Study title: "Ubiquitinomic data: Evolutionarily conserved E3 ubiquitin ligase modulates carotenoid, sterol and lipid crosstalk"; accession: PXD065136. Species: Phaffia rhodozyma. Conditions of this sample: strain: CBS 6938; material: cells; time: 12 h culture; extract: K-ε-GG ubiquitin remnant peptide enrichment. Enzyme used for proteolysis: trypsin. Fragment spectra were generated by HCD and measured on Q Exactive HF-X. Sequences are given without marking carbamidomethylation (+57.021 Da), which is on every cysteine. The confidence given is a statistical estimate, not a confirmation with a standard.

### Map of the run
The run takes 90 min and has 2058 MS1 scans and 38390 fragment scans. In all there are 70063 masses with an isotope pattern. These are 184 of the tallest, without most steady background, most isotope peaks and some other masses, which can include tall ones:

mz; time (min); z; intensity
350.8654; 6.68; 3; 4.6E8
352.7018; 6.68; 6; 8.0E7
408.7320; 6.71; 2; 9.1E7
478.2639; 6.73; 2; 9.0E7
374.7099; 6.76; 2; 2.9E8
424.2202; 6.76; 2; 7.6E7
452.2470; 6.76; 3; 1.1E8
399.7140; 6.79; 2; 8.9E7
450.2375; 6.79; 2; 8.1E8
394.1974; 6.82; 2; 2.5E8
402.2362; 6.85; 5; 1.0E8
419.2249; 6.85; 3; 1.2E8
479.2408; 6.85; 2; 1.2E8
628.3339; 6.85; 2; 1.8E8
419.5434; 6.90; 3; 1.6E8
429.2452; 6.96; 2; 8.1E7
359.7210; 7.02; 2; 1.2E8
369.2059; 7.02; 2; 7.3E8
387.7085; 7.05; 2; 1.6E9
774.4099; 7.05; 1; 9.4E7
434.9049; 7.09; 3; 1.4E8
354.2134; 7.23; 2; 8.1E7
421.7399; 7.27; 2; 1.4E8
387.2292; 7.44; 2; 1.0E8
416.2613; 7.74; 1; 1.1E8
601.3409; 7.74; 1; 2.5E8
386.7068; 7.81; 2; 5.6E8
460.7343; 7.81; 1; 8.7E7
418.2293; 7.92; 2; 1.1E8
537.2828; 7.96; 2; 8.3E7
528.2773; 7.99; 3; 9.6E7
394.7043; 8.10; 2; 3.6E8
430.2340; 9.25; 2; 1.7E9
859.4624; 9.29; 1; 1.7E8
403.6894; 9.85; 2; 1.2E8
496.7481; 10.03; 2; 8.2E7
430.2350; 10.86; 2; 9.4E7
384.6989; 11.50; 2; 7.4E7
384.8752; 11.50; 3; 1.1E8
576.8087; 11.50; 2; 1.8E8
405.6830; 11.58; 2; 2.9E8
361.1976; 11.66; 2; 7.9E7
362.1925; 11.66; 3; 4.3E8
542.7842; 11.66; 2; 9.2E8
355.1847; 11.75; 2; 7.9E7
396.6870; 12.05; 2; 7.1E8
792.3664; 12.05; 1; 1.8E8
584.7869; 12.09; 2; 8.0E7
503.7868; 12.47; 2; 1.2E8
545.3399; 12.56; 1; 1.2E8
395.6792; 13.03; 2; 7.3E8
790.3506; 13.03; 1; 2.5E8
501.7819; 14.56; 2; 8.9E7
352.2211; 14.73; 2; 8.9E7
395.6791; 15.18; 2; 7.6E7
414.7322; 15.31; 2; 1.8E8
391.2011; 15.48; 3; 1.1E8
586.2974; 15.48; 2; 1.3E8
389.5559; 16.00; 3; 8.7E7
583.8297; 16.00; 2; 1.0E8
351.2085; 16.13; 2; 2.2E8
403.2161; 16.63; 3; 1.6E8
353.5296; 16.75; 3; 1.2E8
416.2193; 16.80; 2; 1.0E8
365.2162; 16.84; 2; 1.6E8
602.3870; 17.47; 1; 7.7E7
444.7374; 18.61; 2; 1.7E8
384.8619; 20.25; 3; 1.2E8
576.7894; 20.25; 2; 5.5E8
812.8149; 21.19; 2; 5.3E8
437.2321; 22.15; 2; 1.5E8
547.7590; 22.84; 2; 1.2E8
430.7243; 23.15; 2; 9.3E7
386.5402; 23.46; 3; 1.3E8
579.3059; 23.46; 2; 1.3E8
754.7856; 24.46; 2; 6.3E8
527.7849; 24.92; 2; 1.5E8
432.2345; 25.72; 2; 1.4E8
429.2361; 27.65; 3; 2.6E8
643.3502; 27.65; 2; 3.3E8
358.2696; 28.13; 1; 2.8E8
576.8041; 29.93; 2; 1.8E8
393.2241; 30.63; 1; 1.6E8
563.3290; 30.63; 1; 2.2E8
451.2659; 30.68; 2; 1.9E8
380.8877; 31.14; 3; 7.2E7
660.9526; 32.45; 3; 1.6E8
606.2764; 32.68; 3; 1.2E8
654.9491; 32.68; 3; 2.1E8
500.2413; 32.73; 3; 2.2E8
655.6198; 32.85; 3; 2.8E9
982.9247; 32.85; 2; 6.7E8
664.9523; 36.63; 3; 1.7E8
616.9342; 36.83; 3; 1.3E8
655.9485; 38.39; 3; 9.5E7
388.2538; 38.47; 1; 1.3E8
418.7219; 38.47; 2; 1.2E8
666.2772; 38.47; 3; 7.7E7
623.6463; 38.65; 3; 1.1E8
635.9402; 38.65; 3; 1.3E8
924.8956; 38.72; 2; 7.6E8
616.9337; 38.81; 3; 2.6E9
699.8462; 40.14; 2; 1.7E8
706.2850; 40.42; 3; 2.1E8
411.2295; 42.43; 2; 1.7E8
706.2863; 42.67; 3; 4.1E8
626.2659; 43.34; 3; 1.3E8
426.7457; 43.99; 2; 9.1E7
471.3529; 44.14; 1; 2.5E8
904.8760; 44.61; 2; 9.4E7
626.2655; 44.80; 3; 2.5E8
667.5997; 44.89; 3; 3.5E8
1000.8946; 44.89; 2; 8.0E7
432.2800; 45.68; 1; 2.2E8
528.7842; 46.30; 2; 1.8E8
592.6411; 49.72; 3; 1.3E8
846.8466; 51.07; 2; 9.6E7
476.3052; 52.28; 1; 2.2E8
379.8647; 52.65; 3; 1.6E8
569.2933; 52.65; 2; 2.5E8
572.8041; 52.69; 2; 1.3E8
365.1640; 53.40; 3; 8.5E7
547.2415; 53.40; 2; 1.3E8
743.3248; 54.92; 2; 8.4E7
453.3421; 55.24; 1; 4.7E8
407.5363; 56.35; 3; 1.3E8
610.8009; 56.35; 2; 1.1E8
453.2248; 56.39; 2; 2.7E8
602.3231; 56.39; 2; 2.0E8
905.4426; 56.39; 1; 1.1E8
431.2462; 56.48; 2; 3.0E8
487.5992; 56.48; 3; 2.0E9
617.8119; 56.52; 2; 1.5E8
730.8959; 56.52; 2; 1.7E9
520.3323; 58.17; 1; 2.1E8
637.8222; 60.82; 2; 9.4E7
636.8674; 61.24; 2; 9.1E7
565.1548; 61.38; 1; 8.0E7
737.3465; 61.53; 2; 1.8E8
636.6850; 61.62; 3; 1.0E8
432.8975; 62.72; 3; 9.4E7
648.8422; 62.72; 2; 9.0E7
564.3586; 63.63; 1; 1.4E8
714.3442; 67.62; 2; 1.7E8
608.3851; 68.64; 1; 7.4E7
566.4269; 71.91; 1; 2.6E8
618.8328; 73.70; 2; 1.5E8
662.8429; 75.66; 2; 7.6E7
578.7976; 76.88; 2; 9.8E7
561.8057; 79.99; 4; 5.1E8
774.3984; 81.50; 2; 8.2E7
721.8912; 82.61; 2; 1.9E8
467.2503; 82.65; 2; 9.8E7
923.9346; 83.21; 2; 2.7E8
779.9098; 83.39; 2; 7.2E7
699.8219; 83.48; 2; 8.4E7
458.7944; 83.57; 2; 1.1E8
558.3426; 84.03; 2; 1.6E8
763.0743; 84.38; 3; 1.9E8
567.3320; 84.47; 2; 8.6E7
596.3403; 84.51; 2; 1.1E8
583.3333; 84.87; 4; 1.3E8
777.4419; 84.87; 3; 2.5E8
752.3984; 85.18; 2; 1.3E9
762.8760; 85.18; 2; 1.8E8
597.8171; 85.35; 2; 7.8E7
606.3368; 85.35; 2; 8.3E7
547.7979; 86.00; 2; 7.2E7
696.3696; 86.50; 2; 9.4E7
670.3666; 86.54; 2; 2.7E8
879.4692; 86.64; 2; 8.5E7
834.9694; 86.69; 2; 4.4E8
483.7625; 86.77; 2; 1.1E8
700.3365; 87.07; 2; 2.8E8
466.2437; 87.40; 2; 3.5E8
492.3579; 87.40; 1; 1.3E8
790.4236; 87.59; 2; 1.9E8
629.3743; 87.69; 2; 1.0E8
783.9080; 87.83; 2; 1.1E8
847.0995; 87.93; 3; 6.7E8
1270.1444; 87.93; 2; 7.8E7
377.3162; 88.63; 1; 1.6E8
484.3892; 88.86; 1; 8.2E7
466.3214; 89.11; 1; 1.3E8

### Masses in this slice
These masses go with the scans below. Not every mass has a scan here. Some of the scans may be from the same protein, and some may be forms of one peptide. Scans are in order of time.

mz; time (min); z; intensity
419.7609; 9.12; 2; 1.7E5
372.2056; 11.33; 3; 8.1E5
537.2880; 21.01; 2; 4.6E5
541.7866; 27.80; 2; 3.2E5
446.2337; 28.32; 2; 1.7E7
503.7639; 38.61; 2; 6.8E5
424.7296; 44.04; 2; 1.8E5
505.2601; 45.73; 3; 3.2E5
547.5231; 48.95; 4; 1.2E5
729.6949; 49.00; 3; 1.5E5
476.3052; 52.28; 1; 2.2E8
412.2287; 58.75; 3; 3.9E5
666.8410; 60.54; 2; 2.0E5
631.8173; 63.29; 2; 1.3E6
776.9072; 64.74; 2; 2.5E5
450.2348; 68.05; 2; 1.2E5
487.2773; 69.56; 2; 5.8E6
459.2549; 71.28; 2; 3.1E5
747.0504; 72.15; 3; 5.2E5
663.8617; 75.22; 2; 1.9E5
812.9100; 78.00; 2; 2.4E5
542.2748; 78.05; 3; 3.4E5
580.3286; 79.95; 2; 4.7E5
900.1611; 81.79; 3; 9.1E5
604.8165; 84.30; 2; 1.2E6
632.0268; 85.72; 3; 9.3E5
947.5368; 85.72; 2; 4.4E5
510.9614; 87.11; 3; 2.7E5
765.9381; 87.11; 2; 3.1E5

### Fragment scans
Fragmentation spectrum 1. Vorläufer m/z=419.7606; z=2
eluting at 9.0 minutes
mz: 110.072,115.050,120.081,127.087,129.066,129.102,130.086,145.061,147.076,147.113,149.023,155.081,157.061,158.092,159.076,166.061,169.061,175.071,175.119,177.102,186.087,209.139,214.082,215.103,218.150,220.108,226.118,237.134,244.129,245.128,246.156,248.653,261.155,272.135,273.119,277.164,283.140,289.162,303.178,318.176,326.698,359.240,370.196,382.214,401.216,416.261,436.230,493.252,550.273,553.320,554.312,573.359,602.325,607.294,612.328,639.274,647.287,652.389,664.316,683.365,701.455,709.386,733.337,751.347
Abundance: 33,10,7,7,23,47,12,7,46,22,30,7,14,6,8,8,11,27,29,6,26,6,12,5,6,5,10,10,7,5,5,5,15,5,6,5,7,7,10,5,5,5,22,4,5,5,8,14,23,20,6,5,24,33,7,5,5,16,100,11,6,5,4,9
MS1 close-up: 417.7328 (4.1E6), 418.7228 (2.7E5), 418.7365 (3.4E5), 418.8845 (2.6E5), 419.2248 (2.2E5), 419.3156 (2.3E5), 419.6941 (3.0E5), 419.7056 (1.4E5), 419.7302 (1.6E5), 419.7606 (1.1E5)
ID: HKLEIAK 90%
Protein: Ubiquitin-like modifier-activating enzyme ATG7 (A0A0F7SSC5, Phaffia rhodozyma)
Fragment matches: 129.102 [y1-H2O] | 110.072 [imm. H] | 147.113 [y1] | 130.086 [y1-NH3] | 218.150 [y2] | 701.455 [y6] | 573.359 [y5]
Probable second peptide in the scan: SSGGGGFNR (2+, m/z 419.69): 175.071 [b2] | 175.119 [y1] | 289.162 [y2] | 436.230 [y3] | 493.252 [y4] | 550.273 [y5] | 607.294 [y6] | 664.316 [y7] | 751.347 [y8]

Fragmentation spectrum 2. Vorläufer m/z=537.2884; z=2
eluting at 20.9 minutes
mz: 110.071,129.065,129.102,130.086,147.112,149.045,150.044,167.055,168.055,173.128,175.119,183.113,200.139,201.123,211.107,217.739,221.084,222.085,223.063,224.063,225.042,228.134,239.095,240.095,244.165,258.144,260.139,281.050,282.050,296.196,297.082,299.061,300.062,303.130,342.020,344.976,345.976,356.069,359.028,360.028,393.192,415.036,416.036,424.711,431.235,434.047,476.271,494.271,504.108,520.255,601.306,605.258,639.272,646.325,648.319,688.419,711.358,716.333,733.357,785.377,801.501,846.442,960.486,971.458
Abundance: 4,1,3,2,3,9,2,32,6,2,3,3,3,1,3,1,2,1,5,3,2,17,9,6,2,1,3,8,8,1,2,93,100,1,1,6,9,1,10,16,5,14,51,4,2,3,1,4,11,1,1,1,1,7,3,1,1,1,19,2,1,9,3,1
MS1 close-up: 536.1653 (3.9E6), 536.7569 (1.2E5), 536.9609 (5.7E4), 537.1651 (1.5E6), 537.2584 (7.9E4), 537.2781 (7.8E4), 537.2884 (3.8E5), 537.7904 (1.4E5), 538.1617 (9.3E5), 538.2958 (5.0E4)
ID: LNISSQQQR 90%
Protein: Phosphoprotein/predicted coiled-coil protein (A0A0F7SXG3, Phaffia rhodozyma)
Fragment matches: 733.357 [y6] | 228.134 [b2] | 846.442 [y7] | 646.325 [y5] | 200.139 [a2] | 175.119 [y1] | 960.486 [y8] | 211.107 [b2-NH3] | 431.235 [y3] | 716.333 [y6-NH3]

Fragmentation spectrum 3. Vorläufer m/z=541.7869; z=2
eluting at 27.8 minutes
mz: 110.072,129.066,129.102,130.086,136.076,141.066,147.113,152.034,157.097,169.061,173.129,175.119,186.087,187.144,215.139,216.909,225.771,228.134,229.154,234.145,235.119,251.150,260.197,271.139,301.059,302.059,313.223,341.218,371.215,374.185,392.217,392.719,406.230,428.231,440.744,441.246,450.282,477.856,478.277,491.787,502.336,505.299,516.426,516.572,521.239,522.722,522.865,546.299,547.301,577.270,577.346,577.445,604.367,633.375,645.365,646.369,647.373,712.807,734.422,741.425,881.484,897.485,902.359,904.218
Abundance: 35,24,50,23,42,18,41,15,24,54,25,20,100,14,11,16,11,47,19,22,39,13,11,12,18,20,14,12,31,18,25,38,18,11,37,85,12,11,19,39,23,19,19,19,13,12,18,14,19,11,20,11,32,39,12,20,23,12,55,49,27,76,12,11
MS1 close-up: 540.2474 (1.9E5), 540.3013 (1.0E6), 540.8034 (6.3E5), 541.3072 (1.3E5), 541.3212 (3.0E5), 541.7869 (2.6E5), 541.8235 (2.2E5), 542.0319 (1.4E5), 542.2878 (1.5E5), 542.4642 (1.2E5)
ID: GQYTMK[GG]LK 99%
Protein: stearoyl-CoA 9-desaturase (A0A0F7SQH3, Phaffia rhodozyma)
Fragment matches: 186.087 [b2] | 897.485 [y6] | 734.422 [y5] | 169.061 [b2-NH3] | 129.102 [y1-H2O] | 136.076 [imm. Y] | 147.113 [y1] | 633.375 [y4] | 502.336 [y3] | 130.086 [y1-NH3] | 260.197 [y2]
Probable second peptide in the scan: VGALHVVTASK (2+, m/z 541.32): 157.097 [b2] | 228.134 [b3] | 234.145 [y2] | 341.218 [b4] | 406.230 [y4] | 478.277 [b5] | 505.299 [y5] | 577.346 [b6] | 604.367 [y6] | 741.425 [y7]

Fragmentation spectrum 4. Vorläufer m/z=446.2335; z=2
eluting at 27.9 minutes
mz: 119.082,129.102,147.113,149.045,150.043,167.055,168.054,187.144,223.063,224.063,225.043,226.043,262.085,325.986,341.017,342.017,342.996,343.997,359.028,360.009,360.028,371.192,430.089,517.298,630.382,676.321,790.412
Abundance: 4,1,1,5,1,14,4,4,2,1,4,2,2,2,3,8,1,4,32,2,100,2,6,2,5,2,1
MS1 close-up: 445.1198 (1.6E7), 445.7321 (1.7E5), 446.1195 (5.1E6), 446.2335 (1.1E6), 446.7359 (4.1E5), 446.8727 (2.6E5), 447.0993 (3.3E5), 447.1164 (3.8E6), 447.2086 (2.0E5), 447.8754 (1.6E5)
ID: NM[Oxidation]LDAAIK 70%; or another sequence or form 30%
Protein: Uncharacterized protein (A0A0F7SQM3, Phaffia rhodozyma), if the peptide is right
Fragment matches: 630.382 [y6] | 262.085 [b2] | 517.298 [y5] | 147.113 [y1] | 129.102 [y1-H2O]

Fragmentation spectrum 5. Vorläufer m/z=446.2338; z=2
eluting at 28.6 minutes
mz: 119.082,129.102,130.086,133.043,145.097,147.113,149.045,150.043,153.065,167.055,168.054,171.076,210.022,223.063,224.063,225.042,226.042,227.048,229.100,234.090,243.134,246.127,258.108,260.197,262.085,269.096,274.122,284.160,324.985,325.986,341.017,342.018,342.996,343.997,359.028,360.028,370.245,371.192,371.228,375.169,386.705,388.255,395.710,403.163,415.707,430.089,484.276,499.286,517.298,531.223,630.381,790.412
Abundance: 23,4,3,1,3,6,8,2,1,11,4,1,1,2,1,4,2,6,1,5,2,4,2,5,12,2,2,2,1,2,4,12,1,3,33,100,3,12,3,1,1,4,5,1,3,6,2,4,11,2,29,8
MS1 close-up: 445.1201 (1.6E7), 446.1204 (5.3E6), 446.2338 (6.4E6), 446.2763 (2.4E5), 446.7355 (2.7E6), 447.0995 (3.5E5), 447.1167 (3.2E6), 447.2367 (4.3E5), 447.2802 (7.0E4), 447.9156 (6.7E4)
ID: NM[Oxidation]LDAAIK 60%; or another sequence or form 40%
Protein: Uncharacterized protein (A0A0F7SQM3, Phaffia rhodozyma), if the peptide is right
Fragment matches: 630.381 [y6] | 262.085 [b2] | 371.192 [int LDAA] | 517.298 [y5] | 147.113 [y1] | 234.090 [a2] | 260.197 [y2] | 499.286 [y5-H2O] | 129.102 [y1-H2O] | 130.086 [y1-NH3] | 258.108 [int DAA] | 375.169 [b3]

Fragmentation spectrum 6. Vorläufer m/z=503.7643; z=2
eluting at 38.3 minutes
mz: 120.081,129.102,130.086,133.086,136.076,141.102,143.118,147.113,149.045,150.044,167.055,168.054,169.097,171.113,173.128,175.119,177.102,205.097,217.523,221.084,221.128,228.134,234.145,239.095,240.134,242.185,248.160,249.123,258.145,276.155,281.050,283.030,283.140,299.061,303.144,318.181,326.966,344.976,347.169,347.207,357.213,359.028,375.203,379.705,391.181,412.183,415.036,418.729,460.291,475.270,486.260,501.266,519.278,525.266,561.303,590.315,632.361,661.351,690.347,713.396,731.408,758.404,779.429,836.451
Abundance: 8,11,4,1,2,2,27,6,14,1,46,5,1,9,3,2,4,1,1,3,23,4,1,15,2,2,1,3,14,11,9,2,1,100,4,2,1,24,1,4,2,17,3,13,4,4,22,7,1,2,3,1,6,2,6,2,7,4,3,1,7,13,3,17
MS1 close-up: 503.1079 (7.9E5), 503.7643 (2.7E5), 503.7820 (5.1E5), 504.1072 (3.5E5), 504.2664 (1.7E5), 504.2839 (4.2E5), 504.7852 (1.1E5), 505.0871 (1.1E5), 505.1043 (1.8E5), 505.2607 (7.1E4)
ID: TFPANEISK 90%
Protein: stearoyl-CoA 9-desaturase (A0A0F7SQH3, Phaffia rhodozyma)
Fragment matches: 221.128 [a2] | 758.404 [y7] | 379.705 [y7^2+] | 129.102 [y1-H2O] | 120.081 [imm. F] | 147.113 [y1] | 661.351 [y6] | 130.086 [y1-NH3] | 249.123 [b2] | 590.315 [y5] | 318.181 [a3] | 234.145 [y2]
Probable second peptide in the scan: GLGFIKDEK (2+, m/z 503.78): 171.113 [b2] | 228.134 [b3] | 276.155 [y2] | 375.203 [b4] | 391.181 [y3] | 519.278 [y4] | 632.361 [y5] | 731.408 [b7] | 779.429 [y6] | 836.451 [y7]

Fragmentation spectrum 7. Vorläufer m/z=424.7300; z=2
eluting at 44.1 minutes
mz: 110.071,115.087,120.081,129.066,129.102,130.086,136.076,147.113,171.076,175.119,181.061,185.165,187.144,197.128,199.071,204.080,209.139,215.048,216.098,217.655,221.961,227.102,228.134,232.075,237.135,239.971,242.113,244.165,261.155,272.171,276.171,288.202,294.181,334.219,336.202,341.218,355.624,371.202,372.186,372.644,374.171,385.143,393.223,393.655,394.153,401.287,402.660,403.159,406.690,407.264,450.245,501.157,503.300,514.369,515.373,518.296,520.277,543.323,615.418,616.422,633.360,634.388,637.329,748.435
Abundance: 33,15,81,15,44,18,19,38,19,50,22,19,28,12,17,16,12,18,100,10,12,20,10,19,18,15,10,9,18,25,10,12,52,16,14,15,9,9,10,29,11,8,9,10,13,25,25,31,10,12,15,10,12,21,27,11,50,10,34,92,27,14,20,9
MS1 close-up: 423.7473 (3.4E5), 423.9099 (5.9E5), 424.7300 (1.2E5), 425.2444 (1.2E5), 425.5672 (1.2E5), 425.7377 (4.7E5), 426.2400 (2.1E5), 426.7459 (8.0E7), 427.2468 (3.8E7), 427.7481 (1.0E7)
ID: SQLPEFK 75%; or another sequence or form 25%
Protein: Ubiquitin-like modifier-activating enzyme ATG7 (A0A0F7SSC5, Phaffia rhodozyma), if the peptide is right
Fragment matches: 216.098 [b2] | 120.081 [imm. F] | 294.181 [y2] | 520.277 [y4] | 129.102 [y1-H2O] | 147.113 [y1] | 633.360 [y5] | 130.086 [y1-NH3] | 199.071 [b2-NH3] | 374.171 [int PEF] | 276.171 [y2-H2O]

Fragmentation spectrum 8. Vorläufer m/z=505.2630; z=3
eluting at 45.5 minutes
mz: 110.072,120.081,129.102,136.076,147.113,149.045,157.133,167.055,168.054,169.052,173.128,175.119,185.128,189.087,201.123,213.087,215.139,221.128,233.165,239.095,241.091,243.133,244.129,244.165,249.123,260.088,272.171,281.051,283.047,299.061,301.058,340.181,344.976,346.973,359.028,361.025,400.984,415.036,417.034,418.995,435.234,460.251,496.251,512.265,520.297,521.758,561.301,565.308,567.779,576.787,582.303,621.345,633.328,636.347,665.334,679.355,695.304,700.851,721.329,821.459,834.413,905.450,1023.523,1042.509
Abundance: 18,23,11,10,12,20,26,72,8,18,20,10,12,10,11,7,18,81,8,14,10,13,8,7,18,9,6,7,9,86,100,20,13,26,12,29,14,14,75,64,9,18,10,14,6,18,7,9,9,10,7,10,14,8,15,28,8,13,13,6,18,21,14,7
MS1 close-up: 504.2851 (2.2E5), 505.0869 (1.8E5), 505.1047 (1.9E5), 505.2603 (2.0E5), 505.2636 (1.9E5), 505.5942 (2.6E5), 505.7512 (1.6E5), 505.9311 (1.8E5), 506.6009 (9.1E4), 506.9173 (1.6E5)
ID: LASSLHALCTPSTR 90%
Fragment matches: 157.133 [a2] | 905.450 [y8] | 110.072 [imm. H] | 834.413 [y7] | 460.251 [y4] | 521.758 [y9^2+] | 665.334 [y12^2+] | 700.851 [y13^2+] | 721.329 [y6] | 185.128 [b2] | 175.119 [y1] | 244.165 [a3] | 561.301 [y5] | 1042.509 [y9]
Probable second peptide in the scan: TFLESDSLTHHVK (3+, m/z 505.26): 147.113 [y1] | 249.123 [b2] | 520.297 [y4] | 621.345 [y5] | 821.459 [y7] | 1023.523 [y9]

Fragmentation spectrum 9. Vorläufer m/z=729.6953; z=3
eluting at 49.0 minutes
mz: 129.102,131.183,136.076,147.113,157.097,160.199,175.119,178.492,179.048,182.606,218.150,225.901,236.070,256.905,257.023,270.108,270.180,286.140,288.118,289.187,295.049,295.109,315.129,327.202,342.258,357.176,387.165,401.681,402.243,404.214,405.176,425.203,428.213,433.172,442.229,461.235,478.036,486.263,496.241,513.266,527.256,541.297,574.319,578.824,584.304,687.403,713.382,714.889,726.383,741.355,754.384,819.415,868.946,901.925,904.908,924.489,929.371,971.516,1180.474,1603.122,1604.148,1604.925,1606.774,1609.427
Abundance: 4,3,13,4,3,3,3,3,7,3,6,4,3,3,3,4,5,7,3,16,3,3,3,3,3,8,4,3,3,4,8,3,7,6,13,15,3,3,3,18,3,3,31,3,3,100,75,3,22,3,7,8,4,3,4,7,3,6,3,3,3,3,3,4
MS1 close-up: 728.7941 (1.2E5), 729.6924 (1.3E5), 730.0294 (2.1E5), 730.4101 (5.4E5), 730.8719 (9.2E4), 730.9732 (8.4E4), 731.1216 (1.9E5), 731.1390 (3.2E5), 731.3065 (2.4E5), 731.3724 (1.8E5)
ID: EGTYVGEPSTK[GG]GLGGLGGHEK 90%
Protein: Lipid phosphate phosphatase and related enzymes of the PAP2 family (A0A0F7SKI7, Phaffia rhodozyma)
Fragment matches: 726.383 [y14^2+] | 136.076 [imm. Y] | 819.415 [y16^2+] | 754.384 [y8] | 924.489 [y10] | 433.172 [b4-H2O] | 868.946 [y17^2+] | 270.108 [b3-H2O] | 147.113 [y1] | 129.102 [y1-H2O] | 527.256 [y5] | 288.118 [b3]

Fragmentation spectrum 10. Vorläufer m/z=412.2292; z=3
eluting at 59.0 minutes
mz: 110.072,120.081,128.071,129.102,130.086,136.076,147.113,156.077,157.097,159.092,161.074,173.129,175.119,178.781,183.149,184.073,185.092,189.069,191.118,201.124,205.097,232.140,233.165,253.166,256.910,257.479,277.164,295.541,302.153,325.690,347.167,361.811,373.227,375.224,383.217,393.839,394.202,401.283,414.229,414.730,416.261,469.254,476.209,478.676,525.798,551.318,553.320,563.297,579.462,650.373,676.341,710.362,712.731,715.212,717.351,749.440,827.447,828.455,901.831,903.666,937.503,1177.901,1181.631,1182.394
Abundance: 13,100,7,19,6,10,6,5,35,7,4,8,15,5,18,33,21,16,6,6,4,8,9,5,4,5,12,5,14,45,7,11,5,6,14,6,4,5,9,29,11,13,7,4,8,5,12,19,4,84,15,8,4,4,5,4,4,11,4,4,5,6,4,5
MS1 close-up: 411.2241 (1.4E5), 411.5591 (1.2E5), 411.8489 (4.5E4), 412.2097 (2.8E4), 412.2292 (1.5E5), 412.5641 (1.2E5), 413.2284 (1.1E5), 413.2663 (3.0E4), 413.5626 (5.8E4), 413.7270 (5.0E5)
ID: SPLGMVPHQLR 99%
Protein: Ubiquitin-like modifier-activating enzyme ATG7 (A0A0F7SSC5, Phaffia rhodozyma)
Fragment matches: 650.373 [y5] | 325.690 [y5^2+] | 157.097 [a2] | 185.092 [b2] | 175.119 [y1] | 302.153 [int LGM] | 383.217 [y10^3+] | 110.072 [imm. H] | 469.254 [y8^2+] | 277.164 [y4^2+] | 553.320 [y4] | 416.261 [y3] | 525.798 [y9^2+] | 375.224 [y6^2+] | 937.503 [y8] | 749.440 [y6]

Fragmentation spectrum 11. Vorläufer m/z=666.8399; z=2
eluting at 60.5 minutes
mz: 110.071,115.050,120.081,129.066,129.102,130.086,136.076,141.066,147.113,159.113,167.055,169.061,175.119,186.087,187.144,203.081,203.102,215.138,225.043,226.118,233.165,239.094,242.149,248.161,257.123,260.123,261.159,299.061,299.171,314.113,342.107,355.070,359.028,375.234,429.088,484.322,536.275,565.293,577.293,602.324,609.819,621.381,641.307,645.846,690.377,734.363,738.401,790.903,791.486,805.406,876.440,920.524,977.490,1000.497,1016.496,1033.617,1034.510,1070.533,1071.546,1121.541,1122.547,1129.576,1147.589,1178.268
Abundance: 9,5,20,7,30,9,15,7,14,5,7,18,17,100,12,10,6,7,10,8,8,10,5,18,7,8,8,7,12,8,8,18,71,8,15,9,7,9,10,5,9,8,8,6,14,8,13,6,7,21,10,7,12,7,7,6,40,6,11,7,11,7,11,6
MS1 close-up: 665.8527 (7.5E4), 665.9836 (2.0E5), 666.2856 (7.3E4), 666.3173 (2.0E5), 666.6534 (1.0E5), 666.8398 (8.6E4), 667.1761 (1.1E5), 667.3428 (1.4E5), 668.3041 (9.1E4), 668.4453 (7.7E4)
ID: GQIGTADISDLSR 99%
Protein: stearoyl-CoA 9-desaturase (A0A0F7SQH3, Phaffia rhodozyma)
Fragment matches: 186.087 [b2] | 1034.510 [y10] | 805.406 [y7] | 169.061 [b2-NH3] | 175.119 [y1] | 690.377 [y6] | 299.171 [b3] | 977.490 [y9] | 1147.589 [y11] | 876.440 [y8] | 577.293 [y5] | 565.293 [y11-H2O^2+] | 375.234 [y3] | 1016.496 [y10-H2O] | 1129.576 [y11-H2O]
Probable second peptide in the scan: GQILEAVHPVIR (2+, m/z 666.39): 484.322 [y4] | 621.381 [y5] | 791.486 [y7] | 920.524 [y8] | 1033.617 [y9]

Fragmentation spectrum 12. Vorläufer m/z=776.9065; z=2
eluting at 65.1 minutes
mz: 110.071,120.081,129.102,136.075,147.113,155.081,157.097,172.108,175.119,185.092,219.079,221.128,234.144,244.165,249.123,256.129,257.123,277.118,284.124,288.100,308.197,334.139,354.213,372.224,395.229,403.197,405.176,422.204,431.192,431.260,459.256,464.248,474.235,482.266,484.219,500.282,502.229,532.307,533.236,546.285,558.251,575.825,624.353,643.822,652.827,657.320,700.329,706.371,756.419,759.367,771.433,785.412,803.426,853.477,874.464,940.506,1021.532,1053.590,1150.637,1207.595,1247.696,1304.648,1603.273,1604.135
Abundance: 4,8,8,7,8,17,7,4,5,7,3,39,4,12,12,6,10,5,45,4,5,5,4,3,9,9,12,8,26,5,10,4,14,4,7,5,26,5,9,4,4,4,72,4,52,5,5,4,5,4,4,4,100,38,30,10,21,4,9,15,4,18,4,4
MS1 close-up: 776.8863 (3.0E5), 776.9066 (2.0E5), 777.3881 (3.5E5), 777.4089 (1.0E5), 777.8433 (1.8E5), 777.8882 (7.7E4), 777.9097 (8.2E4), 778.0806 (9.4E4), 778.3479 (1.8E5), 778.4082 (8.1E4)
ID: SMSPPLSPPLSPQSK 99%
Protein: stearoyl-CoA 9-desaturase (A0A0F7SQH3, Phaffia rhodozyma)
Fragment matches: 624.353 [y12^2+] | 853.477 [y8] | 940.506 [y9] | 459.256 [y4] | 1150.637 [y11] | 395.229 [int SPPL] | 147.113 [y1] | 129.102 [y1-H2O] | 756.419 [y7] | 308.197 [int PPL] | 700.329 [b7] | 234.144 [y2] | 575.825 [y11^2+] | 1053.590 [y10] | 546.285 [y5] | 288.100 [b3-H2O] | 1247.696 [y12] | 219.079 [b2]
Probable second peptide in the scan: TFPGEFAPSSTGQVK (2+, m/z 776.89): 249.123 [b2] | 403.197 [b4] | 431.260 [y4] | 532.307 [y5] | 706.371 [y7] | 803.426 [y8] | 874.464 [y9] | 1021.532 [y10] | 1207.595 [y12] | 1304.648 [y13]

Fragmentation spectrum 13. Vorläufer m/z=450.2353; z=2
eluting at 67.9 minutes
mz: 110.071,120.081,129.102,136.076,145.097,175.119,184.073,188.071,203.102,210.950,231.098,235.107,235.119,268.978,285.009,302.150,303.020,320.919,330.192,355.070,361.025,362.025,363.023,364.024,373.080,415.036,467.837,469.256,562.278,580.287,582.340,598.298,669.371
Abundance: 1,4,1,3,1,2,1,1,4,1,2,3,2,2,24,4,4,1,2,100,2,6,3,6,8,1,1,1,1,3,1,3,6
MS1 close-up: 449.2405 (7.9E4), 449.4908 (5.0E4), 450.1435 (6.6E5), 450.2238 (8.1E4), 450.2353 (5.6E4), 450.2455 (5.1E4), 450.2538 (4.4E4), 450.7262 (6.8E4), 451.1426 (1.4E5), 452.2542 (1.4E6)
ID: TESLFFR 90%
Protein: Lipid phosphate phosphatase and related enzymes of the PAP2 family (A0A0F7SKI7, Phaffia rhodozyma)
Fragment matches: 669.371 [y5] | 120.081 [imm. F] | 203.102 [a2] | 175.119 [y1] | 231.098 [b2] | 469.256 [y3] | 582.340 [y4]

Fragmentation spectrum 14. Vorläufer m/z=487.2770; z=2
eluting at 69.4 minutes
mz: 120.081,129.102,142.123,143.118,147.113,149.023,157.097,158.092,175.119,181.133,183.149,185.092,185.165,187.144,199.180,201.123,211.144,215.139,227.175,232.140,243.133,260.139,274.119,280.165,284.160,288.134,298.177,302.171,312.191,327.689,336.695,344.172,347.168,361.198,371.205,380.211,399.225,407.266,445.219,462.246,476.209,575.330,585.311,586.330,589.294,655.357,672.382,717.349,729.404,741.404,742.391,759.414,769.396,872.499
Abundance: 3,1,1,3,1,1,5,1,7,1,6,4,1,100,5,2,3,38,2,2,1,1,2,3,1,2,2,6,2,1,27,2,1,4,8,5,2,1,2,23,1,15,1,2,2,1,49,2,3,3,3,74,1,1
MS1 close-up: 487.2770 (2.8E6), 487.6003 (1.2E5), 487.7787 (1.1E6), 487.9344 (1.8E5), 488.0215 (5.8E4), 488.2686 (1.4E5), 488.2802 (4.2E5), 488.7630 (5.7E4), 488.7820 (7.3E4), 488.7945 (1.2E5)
ID: TLSPITWR 99%
Protein: stearoyl-CoA 9-desaturase (A0A0F7SQH3, Phaffia rhodozyma)
Fragment matches: 187.144 [a2] | 759.414 [y6] | 672.382 [y5] | 215.139 [b2] | 336.695 [y5^2+] | 462.246 [y3] | 575.330 [y4] | 371.205 [y6-H2O^2+] | 175.119 [y1] | 302.171 [b3] | 183.149 [int PI-CO] | 380.211 [y6^2+] | 157.097 [int SP-CO] | 361.198 [y2] | 185.092 [int SP] | 741.404 [y6-H2O] | 742.391 [y6-NH3] | 280.165 [int LSP-H2O] | 211.144 [int PI] | 445.219 [y3-NH3] | 288.134 [int TW] | 201.123 [int LS] | 344.172 [y2-NH3] | 399.225 [b4] | 312.191 [int PIT] | 298.177 [int LSP] | 872.499 [y7] | 655.357 [y5-NH3] | 260.139 [int TW-CO] | 327.689 [y5-H2O^2+] | 284.160 [b3-H2O] | 158.092 [y1-NH3]

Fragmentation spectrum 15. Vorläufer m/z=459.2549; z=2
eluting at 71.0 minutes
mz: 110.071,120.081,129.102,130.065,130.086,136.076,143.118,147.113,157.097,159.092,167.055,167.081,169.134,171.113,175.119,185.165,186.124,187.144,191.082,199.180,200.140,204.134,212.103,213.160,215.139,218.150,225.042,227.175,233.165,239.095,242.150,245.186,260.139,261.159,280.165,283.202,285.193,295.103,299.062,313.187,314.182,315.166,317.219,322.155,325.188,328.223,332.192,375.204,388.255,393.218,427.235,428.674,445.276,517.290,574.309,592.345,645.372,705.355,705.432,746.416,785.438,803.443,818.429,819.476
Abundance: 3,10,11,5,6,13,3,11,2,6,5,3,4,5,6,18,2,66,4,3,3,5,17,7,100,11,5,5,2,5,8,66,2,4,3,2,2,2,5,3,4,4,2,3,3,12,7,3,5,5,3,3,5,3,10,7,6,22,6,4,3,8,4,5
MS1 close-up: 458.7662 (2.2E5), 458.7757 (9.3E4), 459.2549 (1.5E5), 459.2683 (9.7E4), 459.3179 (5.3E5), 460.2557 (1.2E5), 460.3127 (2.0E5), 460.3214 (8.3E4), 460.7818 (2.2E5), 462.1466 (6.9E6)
ID: VLMGWGVR 90%
Protein: Ubiquitin-like modifier-activating enzyme ATG7 (A0A0F7SSC5, Phaffia rhodozyma)
Fragment matches: 705.355 [y6] | 185.165 [a2] | 574.309 [y5] | 213.160 [b2] | 175.119 [y1] | 159.092 [imm. W] | 314.182 [y3-NH3] | 818.429 [y7] | 517.290 [y4]

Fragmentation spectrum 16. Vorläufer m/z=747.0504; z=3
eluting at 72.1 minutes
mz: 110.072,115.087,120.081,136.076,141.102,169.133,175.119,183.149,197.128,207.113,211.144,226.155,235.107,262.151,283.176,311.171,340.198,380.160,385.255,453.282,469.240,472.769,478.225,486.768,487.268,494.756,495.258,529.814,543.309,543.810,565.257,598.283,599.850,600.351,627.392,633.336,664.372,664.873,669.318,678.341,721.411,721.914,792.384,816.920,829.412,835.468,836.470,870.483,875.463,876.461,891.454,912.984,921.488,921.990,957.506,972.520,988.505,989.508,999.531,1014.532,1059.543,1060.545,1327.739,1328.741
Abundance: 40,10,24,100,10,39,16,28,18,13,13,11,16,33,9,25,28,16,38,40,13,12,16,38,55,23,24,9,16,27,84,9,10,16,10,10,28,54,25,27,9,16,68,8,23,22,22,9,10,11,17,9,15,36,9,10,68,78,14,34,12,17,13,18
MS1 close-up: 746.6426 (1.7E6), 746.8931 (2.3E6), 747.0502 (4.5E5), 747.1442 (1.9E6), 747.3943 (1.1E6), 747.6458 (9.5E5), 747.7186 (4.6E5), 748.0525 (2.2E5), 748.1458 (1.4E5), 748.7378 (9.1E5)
ID: FSYPLGTTGSTLGSNEK[GG]PLR 90%
Protein: Lipid phosphate phosphatase and related enzymes of the PAP2 family (A0A0F7SKI7, Phaffia rhodozyma)
Fragment matches: 136.076 [imm. Y] | 453.282 [int K[GG]PL] | 385.255 [y3] | 1014.532 [y8] | 120.081 [imm. F] | 380.160 [b3-H2O] | 175.119 [y1] | 235.107 [b2] | 921.488 [y17^2+] | 207.113 [a2] | 469.240 [int EK[GG]P] | 627.392 [y4] | 870.483 [y6] | 957.506 [y7]

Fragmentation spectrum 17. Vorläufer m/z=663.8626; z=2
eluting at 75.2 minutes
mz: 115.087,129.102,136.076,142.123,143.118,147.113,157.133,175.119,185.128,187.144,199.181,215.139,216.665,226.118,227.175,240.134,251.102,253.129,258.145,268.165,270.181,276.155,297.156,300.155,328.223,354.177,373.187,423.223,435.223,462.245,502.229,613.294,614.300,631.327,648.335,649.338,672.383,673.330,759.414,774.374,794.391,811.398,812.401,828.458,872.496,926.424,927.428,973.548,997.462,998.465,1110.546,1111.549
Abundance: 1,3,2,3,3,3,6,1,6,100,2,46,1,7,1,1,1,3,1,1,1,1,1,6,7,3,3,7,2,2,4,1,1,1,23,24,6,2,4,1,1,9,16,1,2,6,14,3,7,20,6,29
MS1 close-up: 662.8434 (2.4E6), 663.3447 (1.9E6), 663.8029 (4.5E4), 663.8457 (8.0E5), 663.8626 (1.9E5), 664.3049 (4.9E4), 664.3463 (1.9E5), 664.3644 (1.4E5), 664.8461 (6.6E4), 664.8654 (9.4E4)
Compared with scan 14, this peptide measures about 353.17 Da heavier. Recurring here: that scan's y1, y3, y5, y6 and y7.
ID: [Gln->pyro-Glu]-QK[GG]TLSPITWR 90%
Protein: stearoyl-CoA 9-desaturase (A0A0F7SQH3, Phaffia rhodozyma)
Fragment matches: 672.383 [y5] | 759.414 [y6] | 973.548 [y8] | 354.177 [b2] | 872.496 [y7] | 462.245 [y3] | 175.119 [y1]
Probable second peptide in the scan: TILADYPQFEK (2+, m/z 662.84): 147.113 [y1] | 215.139 [b2] | 276.155 [y2] | 328.223 [b3] | 423.223 [y3] | 648.335 [y5] | 811.398 [y6] | 926.424 [y7] | 997.462 [y8] | 1110.546 [y9]

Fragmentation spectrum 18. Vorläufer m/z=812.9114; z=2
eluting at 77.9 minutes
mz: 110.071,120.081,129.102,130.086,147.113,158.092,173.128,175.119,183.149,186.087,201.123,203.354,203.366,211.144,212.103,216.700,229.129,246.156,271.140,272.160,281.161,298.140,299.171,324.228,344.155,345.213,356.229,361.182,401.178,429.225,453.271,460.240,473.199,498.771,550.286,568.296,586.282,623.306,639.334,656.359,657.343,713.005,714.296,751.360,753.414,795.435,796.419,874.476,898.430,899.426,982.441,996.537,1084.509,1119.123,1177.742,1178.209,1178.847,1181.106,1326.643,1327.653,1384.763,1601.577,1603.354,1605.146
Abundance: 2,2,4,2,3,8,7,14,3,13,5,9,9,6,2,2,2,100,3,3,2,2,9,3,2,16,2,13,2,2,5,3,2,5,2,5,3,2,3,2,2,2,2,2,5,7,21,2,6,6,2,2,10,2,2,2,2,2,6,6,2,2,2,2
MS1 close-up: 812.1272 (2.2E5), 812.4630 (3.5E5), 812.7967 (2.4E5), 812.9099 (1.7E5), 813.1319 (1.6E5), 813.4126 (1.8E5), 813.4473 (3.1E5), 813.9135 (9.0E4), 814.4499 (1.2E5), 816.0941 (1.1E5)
ID: NAIK[GG]WFQYDPTK 99%
Protein: stearoyl-CoA 9-desaturase (A0A0F7SQH3, Phaffia rhodozyma)
Fragment matches: 345.213 [y3] | 186.087 [b2] | 1084.509 [y8] | 299.171 [b3] | 158.092 [a2] | 1327.653 [y9 M+1] | 1326.643 [y9] | 899.426 [y7 M+1] | 898.430 [y7] | 129.102 [y1-H2O] | 460.240 [y4] | 147.113 [y1] | 623.306 [y5] | 751.360 [y6] | 130.086 [y1-NH3] | 120.081 [imm. F] | 281.161 [b3-H2O]

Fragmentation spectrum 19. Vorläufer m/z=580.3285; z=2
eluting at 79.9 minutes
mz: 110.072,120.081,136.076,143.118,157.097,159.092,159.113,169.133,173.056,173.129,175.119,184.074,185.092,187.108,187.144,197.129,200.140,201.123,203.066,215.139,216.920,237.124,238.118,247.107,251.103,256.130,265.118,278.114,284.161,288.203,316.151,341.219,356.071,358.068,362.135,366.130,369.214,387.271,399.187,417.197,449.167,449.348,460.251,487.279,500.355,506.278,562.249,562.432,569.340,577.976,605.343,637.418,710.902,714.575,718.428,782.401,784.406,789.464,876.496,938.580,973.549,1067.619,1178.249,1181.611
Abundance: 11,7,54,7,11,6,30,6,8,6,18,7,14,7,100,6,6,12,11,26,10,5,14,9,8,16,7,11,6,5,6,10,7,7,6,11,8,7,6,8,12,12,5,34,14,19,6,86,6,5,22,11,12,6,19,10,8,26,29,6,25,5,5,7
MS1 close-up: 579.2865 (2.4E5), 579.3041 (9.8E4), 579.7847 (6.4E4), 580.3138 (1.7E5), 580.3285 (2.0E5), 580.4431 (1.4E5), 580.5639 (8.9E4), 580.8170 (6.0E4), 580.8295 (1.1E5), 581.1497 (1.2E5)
ID: SVPSALVMSIR 99%
Protein: Ubiquitin-like modifier-activating enzyme ATG7 (A0A0F7SSC5, Phaffia rhodozyma)
Fragment matches: 487.279 [y9^2+] | 159.113 [a2] | 876.496 [y8] | 789.464 [y7] | 973.549 [y9] | 605.343 [y5] | 506.278 [y4] | 718.428 [y6] | 175.119 [y1] | 256.130 [int PSA] | 238.118 [int PSA-H2O] | 369.214 [int PSAL] | 187.108 [b2] | 284.161 [b3] | 288.203 [y2]

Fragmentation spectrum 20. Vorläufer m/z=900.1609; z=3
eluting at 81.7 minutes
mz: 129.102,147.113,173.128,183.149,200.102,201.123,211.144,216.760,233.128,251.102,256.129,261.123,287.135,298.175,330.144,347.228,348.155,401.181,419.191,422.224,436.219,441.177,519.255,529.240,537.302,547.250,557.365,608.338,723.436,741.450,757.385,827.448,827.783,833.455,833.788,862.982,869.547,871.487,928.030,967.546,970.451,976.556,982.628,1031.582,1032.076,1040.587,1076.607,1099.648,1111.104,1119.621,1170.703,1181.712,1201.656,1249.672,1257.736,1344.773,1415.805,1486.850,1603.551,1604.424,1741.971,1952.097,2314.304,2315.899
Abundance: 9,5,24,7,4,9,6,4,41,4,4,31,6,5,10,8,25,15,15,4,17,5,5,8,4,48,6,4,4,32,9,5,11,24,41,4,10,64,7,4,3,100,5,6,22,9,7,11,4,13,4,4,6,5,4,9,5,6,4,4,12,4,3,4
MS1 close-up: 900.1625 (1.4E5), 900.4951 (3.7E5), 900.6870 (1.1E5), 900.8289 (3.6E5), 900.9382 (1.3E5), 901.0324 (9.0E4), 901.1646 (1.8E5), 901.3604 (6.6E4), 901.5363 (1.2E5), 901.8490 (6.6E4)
ID: SIPYSAQPLPSAAASSSTLKPSPISLK 99%
Protein: Mitochondrial carrier protein-Rim2p/Mrs12p (A0A0F7SRM5, Phaffia rhodozyma)
Fragment matches: 976.556 [y20^2+] | 871.487 [y18^2+] | 547.250 [int PYSAQ] | 833.788 [y25^3+ M+1] | 233.128 [int PY-CO] | 741.450 [y7] | 261.123 [int PY] | 348.155 [int PYS] | 833.455 [y25^3+] | 173.128 [a2] | 1032.076 [y21-NH3^2+] | 419.191 [int PYSA] | 1119.621 [y23^2+] | 1741.971 [y18] | 869.547 [y8] | 330.144 [int PYS-H2O] | 129.102 [y1-H2O] | 201.123 [b2] | 1040.587 [y21^2+] | 1344.773 [y13] | 347.228 [y3] | 928.030 [y19^2+] | 183.149 [int IP-CO] | 211.144 [int IP] | 287.135 [int SAQ] | 557.365 [y5] | 1031.582 [y21-H2O^2+] | 1486.850 [y15] | 1415.805 [y14] | 147.113 [y1] | 982.628 [y9] | 1249.672 [y25^2+] | 298.175 [b3] | 200.102 [int AQ] | 1111.104 [y23-NH3^2+] | 1257.736 [y12] | 1170.703 [y11] | 251.102 [int YS] | 1952.097 [y20] | 537.302 [int PLPSAA] | 256.129 [int PSA] | 967.546 [y20-H2O^2+] | 723.436 [y7-H2O]

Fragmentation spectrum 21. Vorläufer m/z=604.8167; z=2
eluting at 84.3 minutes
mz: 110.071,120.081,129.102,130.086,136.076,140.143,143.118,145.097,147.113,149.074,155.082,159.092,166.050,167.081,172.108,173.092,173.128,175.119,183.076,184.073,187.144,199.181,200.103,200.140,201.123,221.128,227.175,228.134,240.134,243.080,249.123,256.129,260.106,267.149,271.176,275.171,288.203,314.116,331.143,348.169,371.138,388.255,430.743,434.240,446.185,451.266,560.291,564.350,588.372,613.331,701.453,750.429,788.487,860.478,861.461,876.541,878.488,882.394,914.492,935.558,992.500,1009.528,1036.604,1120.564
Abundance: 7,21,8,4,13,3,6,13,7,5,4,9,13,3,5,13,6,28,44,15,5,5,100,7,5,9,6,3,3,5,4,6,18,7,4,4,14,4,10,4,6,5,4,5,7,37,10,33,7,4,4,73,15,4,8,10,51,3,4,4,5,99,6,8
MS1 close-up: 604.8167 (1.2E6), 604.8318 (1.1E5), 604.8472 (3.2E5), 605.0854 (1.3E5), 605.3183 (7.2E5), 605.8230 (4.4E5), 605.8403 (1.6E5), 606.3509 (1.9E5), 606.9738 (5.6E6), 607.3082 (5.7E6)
ID: AQMQWIYLR 99%
Protein: Fad binding domain-containing protein (A0A0F7SKB7, Phaffia rhodozyma)
Fragment matches: 200.103 [b2] | 1009.528 [y7] | 750.429 [y5] | 878.488 [y6] | 183.076 [b2-NH3] | 451.266 [y3] | 564.350 [y4] | 175.119 [y1] | 260.106 [int QM] | 288.203 [y2] | 136.076 [imm. Y] | 331.143 [b3] | 159.092 [imm. W] | 1120.564 [y8-NH3] | 861.461 [y6-NH3] | 446.185 [int MQW] | 992.500 [y7-NH3] | 434.240 [y3-NH3] | 172.108 [a2] | 314.116 [b3-NH3] | 271.176 [y2-NH3]

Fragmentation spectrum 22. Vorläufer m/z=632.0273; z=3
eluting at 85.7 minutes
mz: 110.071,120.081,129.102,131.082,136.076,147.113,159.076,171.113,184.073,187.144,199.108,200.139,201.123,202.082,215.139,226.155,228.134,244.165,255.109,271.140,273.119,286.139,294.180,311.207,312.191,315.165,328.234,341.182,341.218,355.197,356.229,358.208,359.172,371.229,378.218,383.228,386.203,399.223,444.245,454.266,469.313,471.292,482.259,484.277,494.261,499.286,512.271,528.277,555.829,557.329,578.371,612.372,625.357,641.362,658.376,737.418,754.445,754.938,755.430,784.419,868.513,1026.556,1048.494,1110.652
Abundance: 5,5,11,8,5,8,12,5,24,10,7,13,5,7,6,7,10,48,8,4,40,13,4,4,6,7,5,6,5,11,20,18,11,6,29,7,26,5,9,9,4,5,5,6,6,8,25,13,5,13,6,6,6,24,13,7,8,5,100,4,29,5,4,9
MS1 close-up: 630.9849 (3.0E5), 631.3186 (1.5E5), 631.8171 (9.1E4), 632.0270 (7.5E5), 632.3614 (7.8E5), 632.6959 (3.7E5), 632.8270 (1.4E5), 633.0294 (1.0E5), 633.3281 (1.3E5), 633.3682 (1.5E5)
ID: ASNLLGDIK[GG]LPTLAEPK 99%
Protein: stearoyl-CoA 9-desaturase (A0A0F7SQH3, Phaffia rhodozyma)
Fragment matches: 755.430 [y7] | 244.165 [y2] | 273.119 [b3] | 378.218 [y7^2+] | 868.513 [y8] | 386.203 [b4] | 512.271 [int PTLAE] | 184.073 [int SN-H2O] | 356.229 [int IK[GG]] | 358.208 [a4] | 286.139 [int LGD] | 528.277 [int GDIK[GG]] | 557.329 [y5] | 658.376 [y6] | 200.139 [int NL-CO] | 159.076 [b2] | 355.197 [y3-H2O] | 129.102 [y1-H2O] | 187.144 [int TL-CO] | 228.134 [int NL] | 444.245 [y4] | 1110.652 [y9] | 255.109 [b3-H2O] | 147.113 [y1] | 131.082 [a2] | 499.286 [b5] | 737.418 [y7-H2O] | 202.082 [int SN] | 383.228 [int PTLA] | 199.108 [int PT] | 315.165 [int SNL] | 226.155 [y2-H2O] | 312.191 [int LPT] | 612.372 [y10^2+] | 215.139 [int TL] | 482.259 [b5-NH3] | 399.223 [int LLGD] | 171.113 [int LG] | 341.218 [int NLL] | 754.938 [y13^2+] | 555.829 [y9^2+] | 328.234 [int IK[GG]-CO] | 1026.556 [b9] | 471.292 [a5] | 469.313 [int IK[GG]L] | 784.419 [b8] | 294.180 [int LPT-H2O]

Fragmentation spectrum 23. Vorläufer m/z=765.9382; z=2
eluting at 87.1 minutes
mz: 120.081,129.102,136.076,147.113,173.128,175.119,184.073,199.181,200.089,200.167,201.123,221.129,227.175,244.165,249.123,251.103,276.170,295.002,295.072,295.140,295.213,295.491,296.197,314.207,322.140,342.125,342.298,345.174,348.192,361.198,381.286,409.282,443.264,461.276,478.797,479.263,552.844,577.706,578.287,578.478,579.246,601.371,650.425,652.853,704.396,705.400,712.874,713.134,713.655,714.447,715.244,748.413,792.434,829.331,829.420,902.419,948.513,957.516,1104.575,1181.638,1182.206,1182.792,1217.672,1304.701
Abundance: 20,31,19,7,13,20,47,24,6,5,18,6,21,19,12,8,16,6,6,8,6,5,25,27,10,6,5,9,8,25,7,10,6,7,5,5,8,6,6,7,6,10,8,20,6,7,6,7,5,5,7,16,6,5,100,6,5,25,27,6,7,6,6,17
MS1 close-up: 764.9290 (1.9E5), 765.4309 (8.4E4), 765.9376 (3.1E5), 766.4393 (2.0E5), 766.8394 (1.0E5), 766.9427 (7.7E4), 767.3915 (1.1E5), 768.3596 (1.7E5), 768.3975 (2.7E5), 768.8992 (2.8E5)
ID: LLSLFKPIEEWR 99%
Protein: Fad binding domain-containing protein (A0A0F7SKB7, Phaffia rhodozyma)
Fragment matches: 829.420 [y6] | 314.207 [b3] | 1104.575 [y8] | 296.197 [b3-H2O] | 361.198 [y2] | 957.516 [y7] | 199.181 [a2] | 227.175 [b2] | 175.119 [y1] | 120.081 [imm. F] | 652.853 [y10^2+] | 201.123 [int LS] | 1304.701 [y10] | 276.170 [int FK] | 173.128 [int LS-CO] | 409.282 [b4-H2O] | 348.192 [int SLF] | 461.276 [int LSLF] | 1217.672 [y9] | 479.263 [y7^2+]

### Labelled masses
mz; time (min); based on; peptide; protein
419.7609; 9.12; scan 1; HKLEIAK; Ubiquitin-like modifier-activating enzyme ATG7 (A0A0F7SSC5)
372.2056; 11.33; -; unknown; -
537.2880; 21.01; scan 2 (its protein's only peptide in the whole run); LNISSQQQR; Phosphoprotein/predicted coiled-coil protein (A0A0F7SXG3) (rests on one peptide)
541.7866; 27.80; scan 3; GQYTMK[GG]LK; stearoyl-CoA 9-desaturase (A0A0F7SQH3)
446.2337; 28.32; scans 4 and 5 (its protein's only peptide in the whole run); NM[Oxidation]LDAAIK (uncertain); Uncharacterized protein (A0A0F7SQM3), if the peptide is right (rests on one peptide)
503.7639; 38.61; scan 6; TFPANEISK; stearoyl-CoA 9-desaturase (A0A0F7SQH3)
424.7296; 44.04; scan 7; SQLPEFK (uncertain); Ubiquitin-like modifier-activating enzyme ATG7 (A0A0F7SSC5), if the peptide is right
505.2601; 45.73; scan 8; LASSLHALCTPSTR; -
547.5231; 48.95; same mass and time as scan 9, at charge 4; EGTYVGEPSTK[GG]GLGGLGGHEK; Lipid phosphate phosphatase and related enzymes of the PAP2 family (A0A0F7SKI7)
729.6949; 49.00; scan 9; EGTYVGEPSTK[GG]GLGGLGGHEK; Lipid phosphate phosphatase and related enzymes of the PAP2 family (A0A0F7SKI7)
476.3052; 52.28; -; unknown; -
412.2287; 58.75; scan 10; SPLGMVPHQLR; Ubiquitin-like modifier-activating enzyme ATG7 (A0A0F7SSC5)
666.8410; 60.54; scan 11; GQIGTADISDLSR; stearoyl-CoA 9-desaturase (A0A0F7SQH3)
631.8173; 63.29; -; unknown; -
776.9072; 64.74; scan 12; SMSPPLSPPLSPQSK; stearoyl-CoA 9-desaturase (A0A0F7SQH3)
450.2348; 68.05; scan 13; TESLFFR; Lipid phosphate phosphatase and related enzymes of the PAP2 family (A0A0F7SKI7)
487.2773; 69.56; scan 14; TLSPITWR; stearoyl-CoA 9-desaturase (A0A0F7SQH3)
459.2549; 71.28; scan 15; VLMGWGVR; Ubiquitin-like modifier-activating enzyme ATG7 (A0A0F7SSC5)
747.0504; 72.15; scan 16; FSYPLGTTGSTLGSNEK[GG]PLR; Lipid phosphate phosphatase and related enzymes of the PAP2 family (A0A0F7SKI7)
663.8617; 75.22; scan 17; [Gln->pyro-Glu]-QK[GG]TLSPITWR; stearoyl-CoA 9-desaturase (A0A0F7SQH3)
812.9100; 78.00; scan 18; NAIK[GG]WFQYDPTK; stearoyl-CoA 9-desaturase (A0A0F7SQH3)
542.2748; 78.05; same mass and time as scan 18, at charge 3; NAIK[GG]WFQYDPTK; stearoyl-CoA 9-desaturase (A0A0F7SQH3)
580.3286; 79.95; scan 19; SVPSALVMSIR; Ubiquitin-like modifier-activating enzyme ATG7 (A0A0F7SSC5)
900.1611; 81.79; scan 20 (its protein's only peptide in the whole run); SIPYSAQPLPSAAASSSTLKPSPISLK; Mitochondrial carrier protein-Rim2p/Mrs12p (A0A0F7SRM5) (rests on one peptide)
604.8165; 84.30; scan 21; AQMQWIYLR; Fad binding domain-containing protein (A0A0F7SKB7)
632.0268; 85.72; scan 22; ASNLLGDIK[GG]LPTLAEPK; stearoyl-CoA 9-desaturase (A0A0F7SQH3)
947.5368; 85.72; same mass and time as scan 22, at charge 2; ASNLLGDIK[GG]LPTLAEPK; stearoyl-CoA 9-desaturase (A0A0F7SQH3)
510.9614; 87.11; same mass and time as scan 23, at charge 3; LLSLFKPIEEWR; Fad binding domain-containing protein (A0A0F7SKB7)
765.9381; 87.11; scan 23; LLSLFKPIEEWR; Fad binding domain-containing protein (A0A0F7SKB7)

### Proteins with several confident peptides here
- Scans 1, 10, 15 and 19: 4 peptides of Ubiquitin-like modifier-activating enzyme ATG7 (A0A0F7SSC5, Phaffia rhodozyma). These scans cover residues 24-30, 169-179, 375-382 and 603-613 of its 690 residues. Scan 7 may belong here too.
- Scans 3, 6, 11, 12, 14, 17, 18 and 22: 8 peptides of stearoyl-CoA 9-desaturase (A0A0F7SQH3, Phaffia rhodozyma). These scans cover residues 14-45, 67-76, 201-213, 315-326 and 343-359 of its 568 residues.
- Scans 9, 13 and 16: 3 peptides of Lipid phosphate phosphatase and related enzymes of the PAP2 family (A0A0F7SKI7, Phaffia rhodozyma). These scans cover residues 51-71, 336-342 and 352-371 of its 405 residues.
- Scans 21 and 23: 2 peptides of Fad binding domain-containing protein (A0A0F7SKB7, Phaffia rhodozyma). These scans cover residues 251-259 and 427-438 of its 459 residues.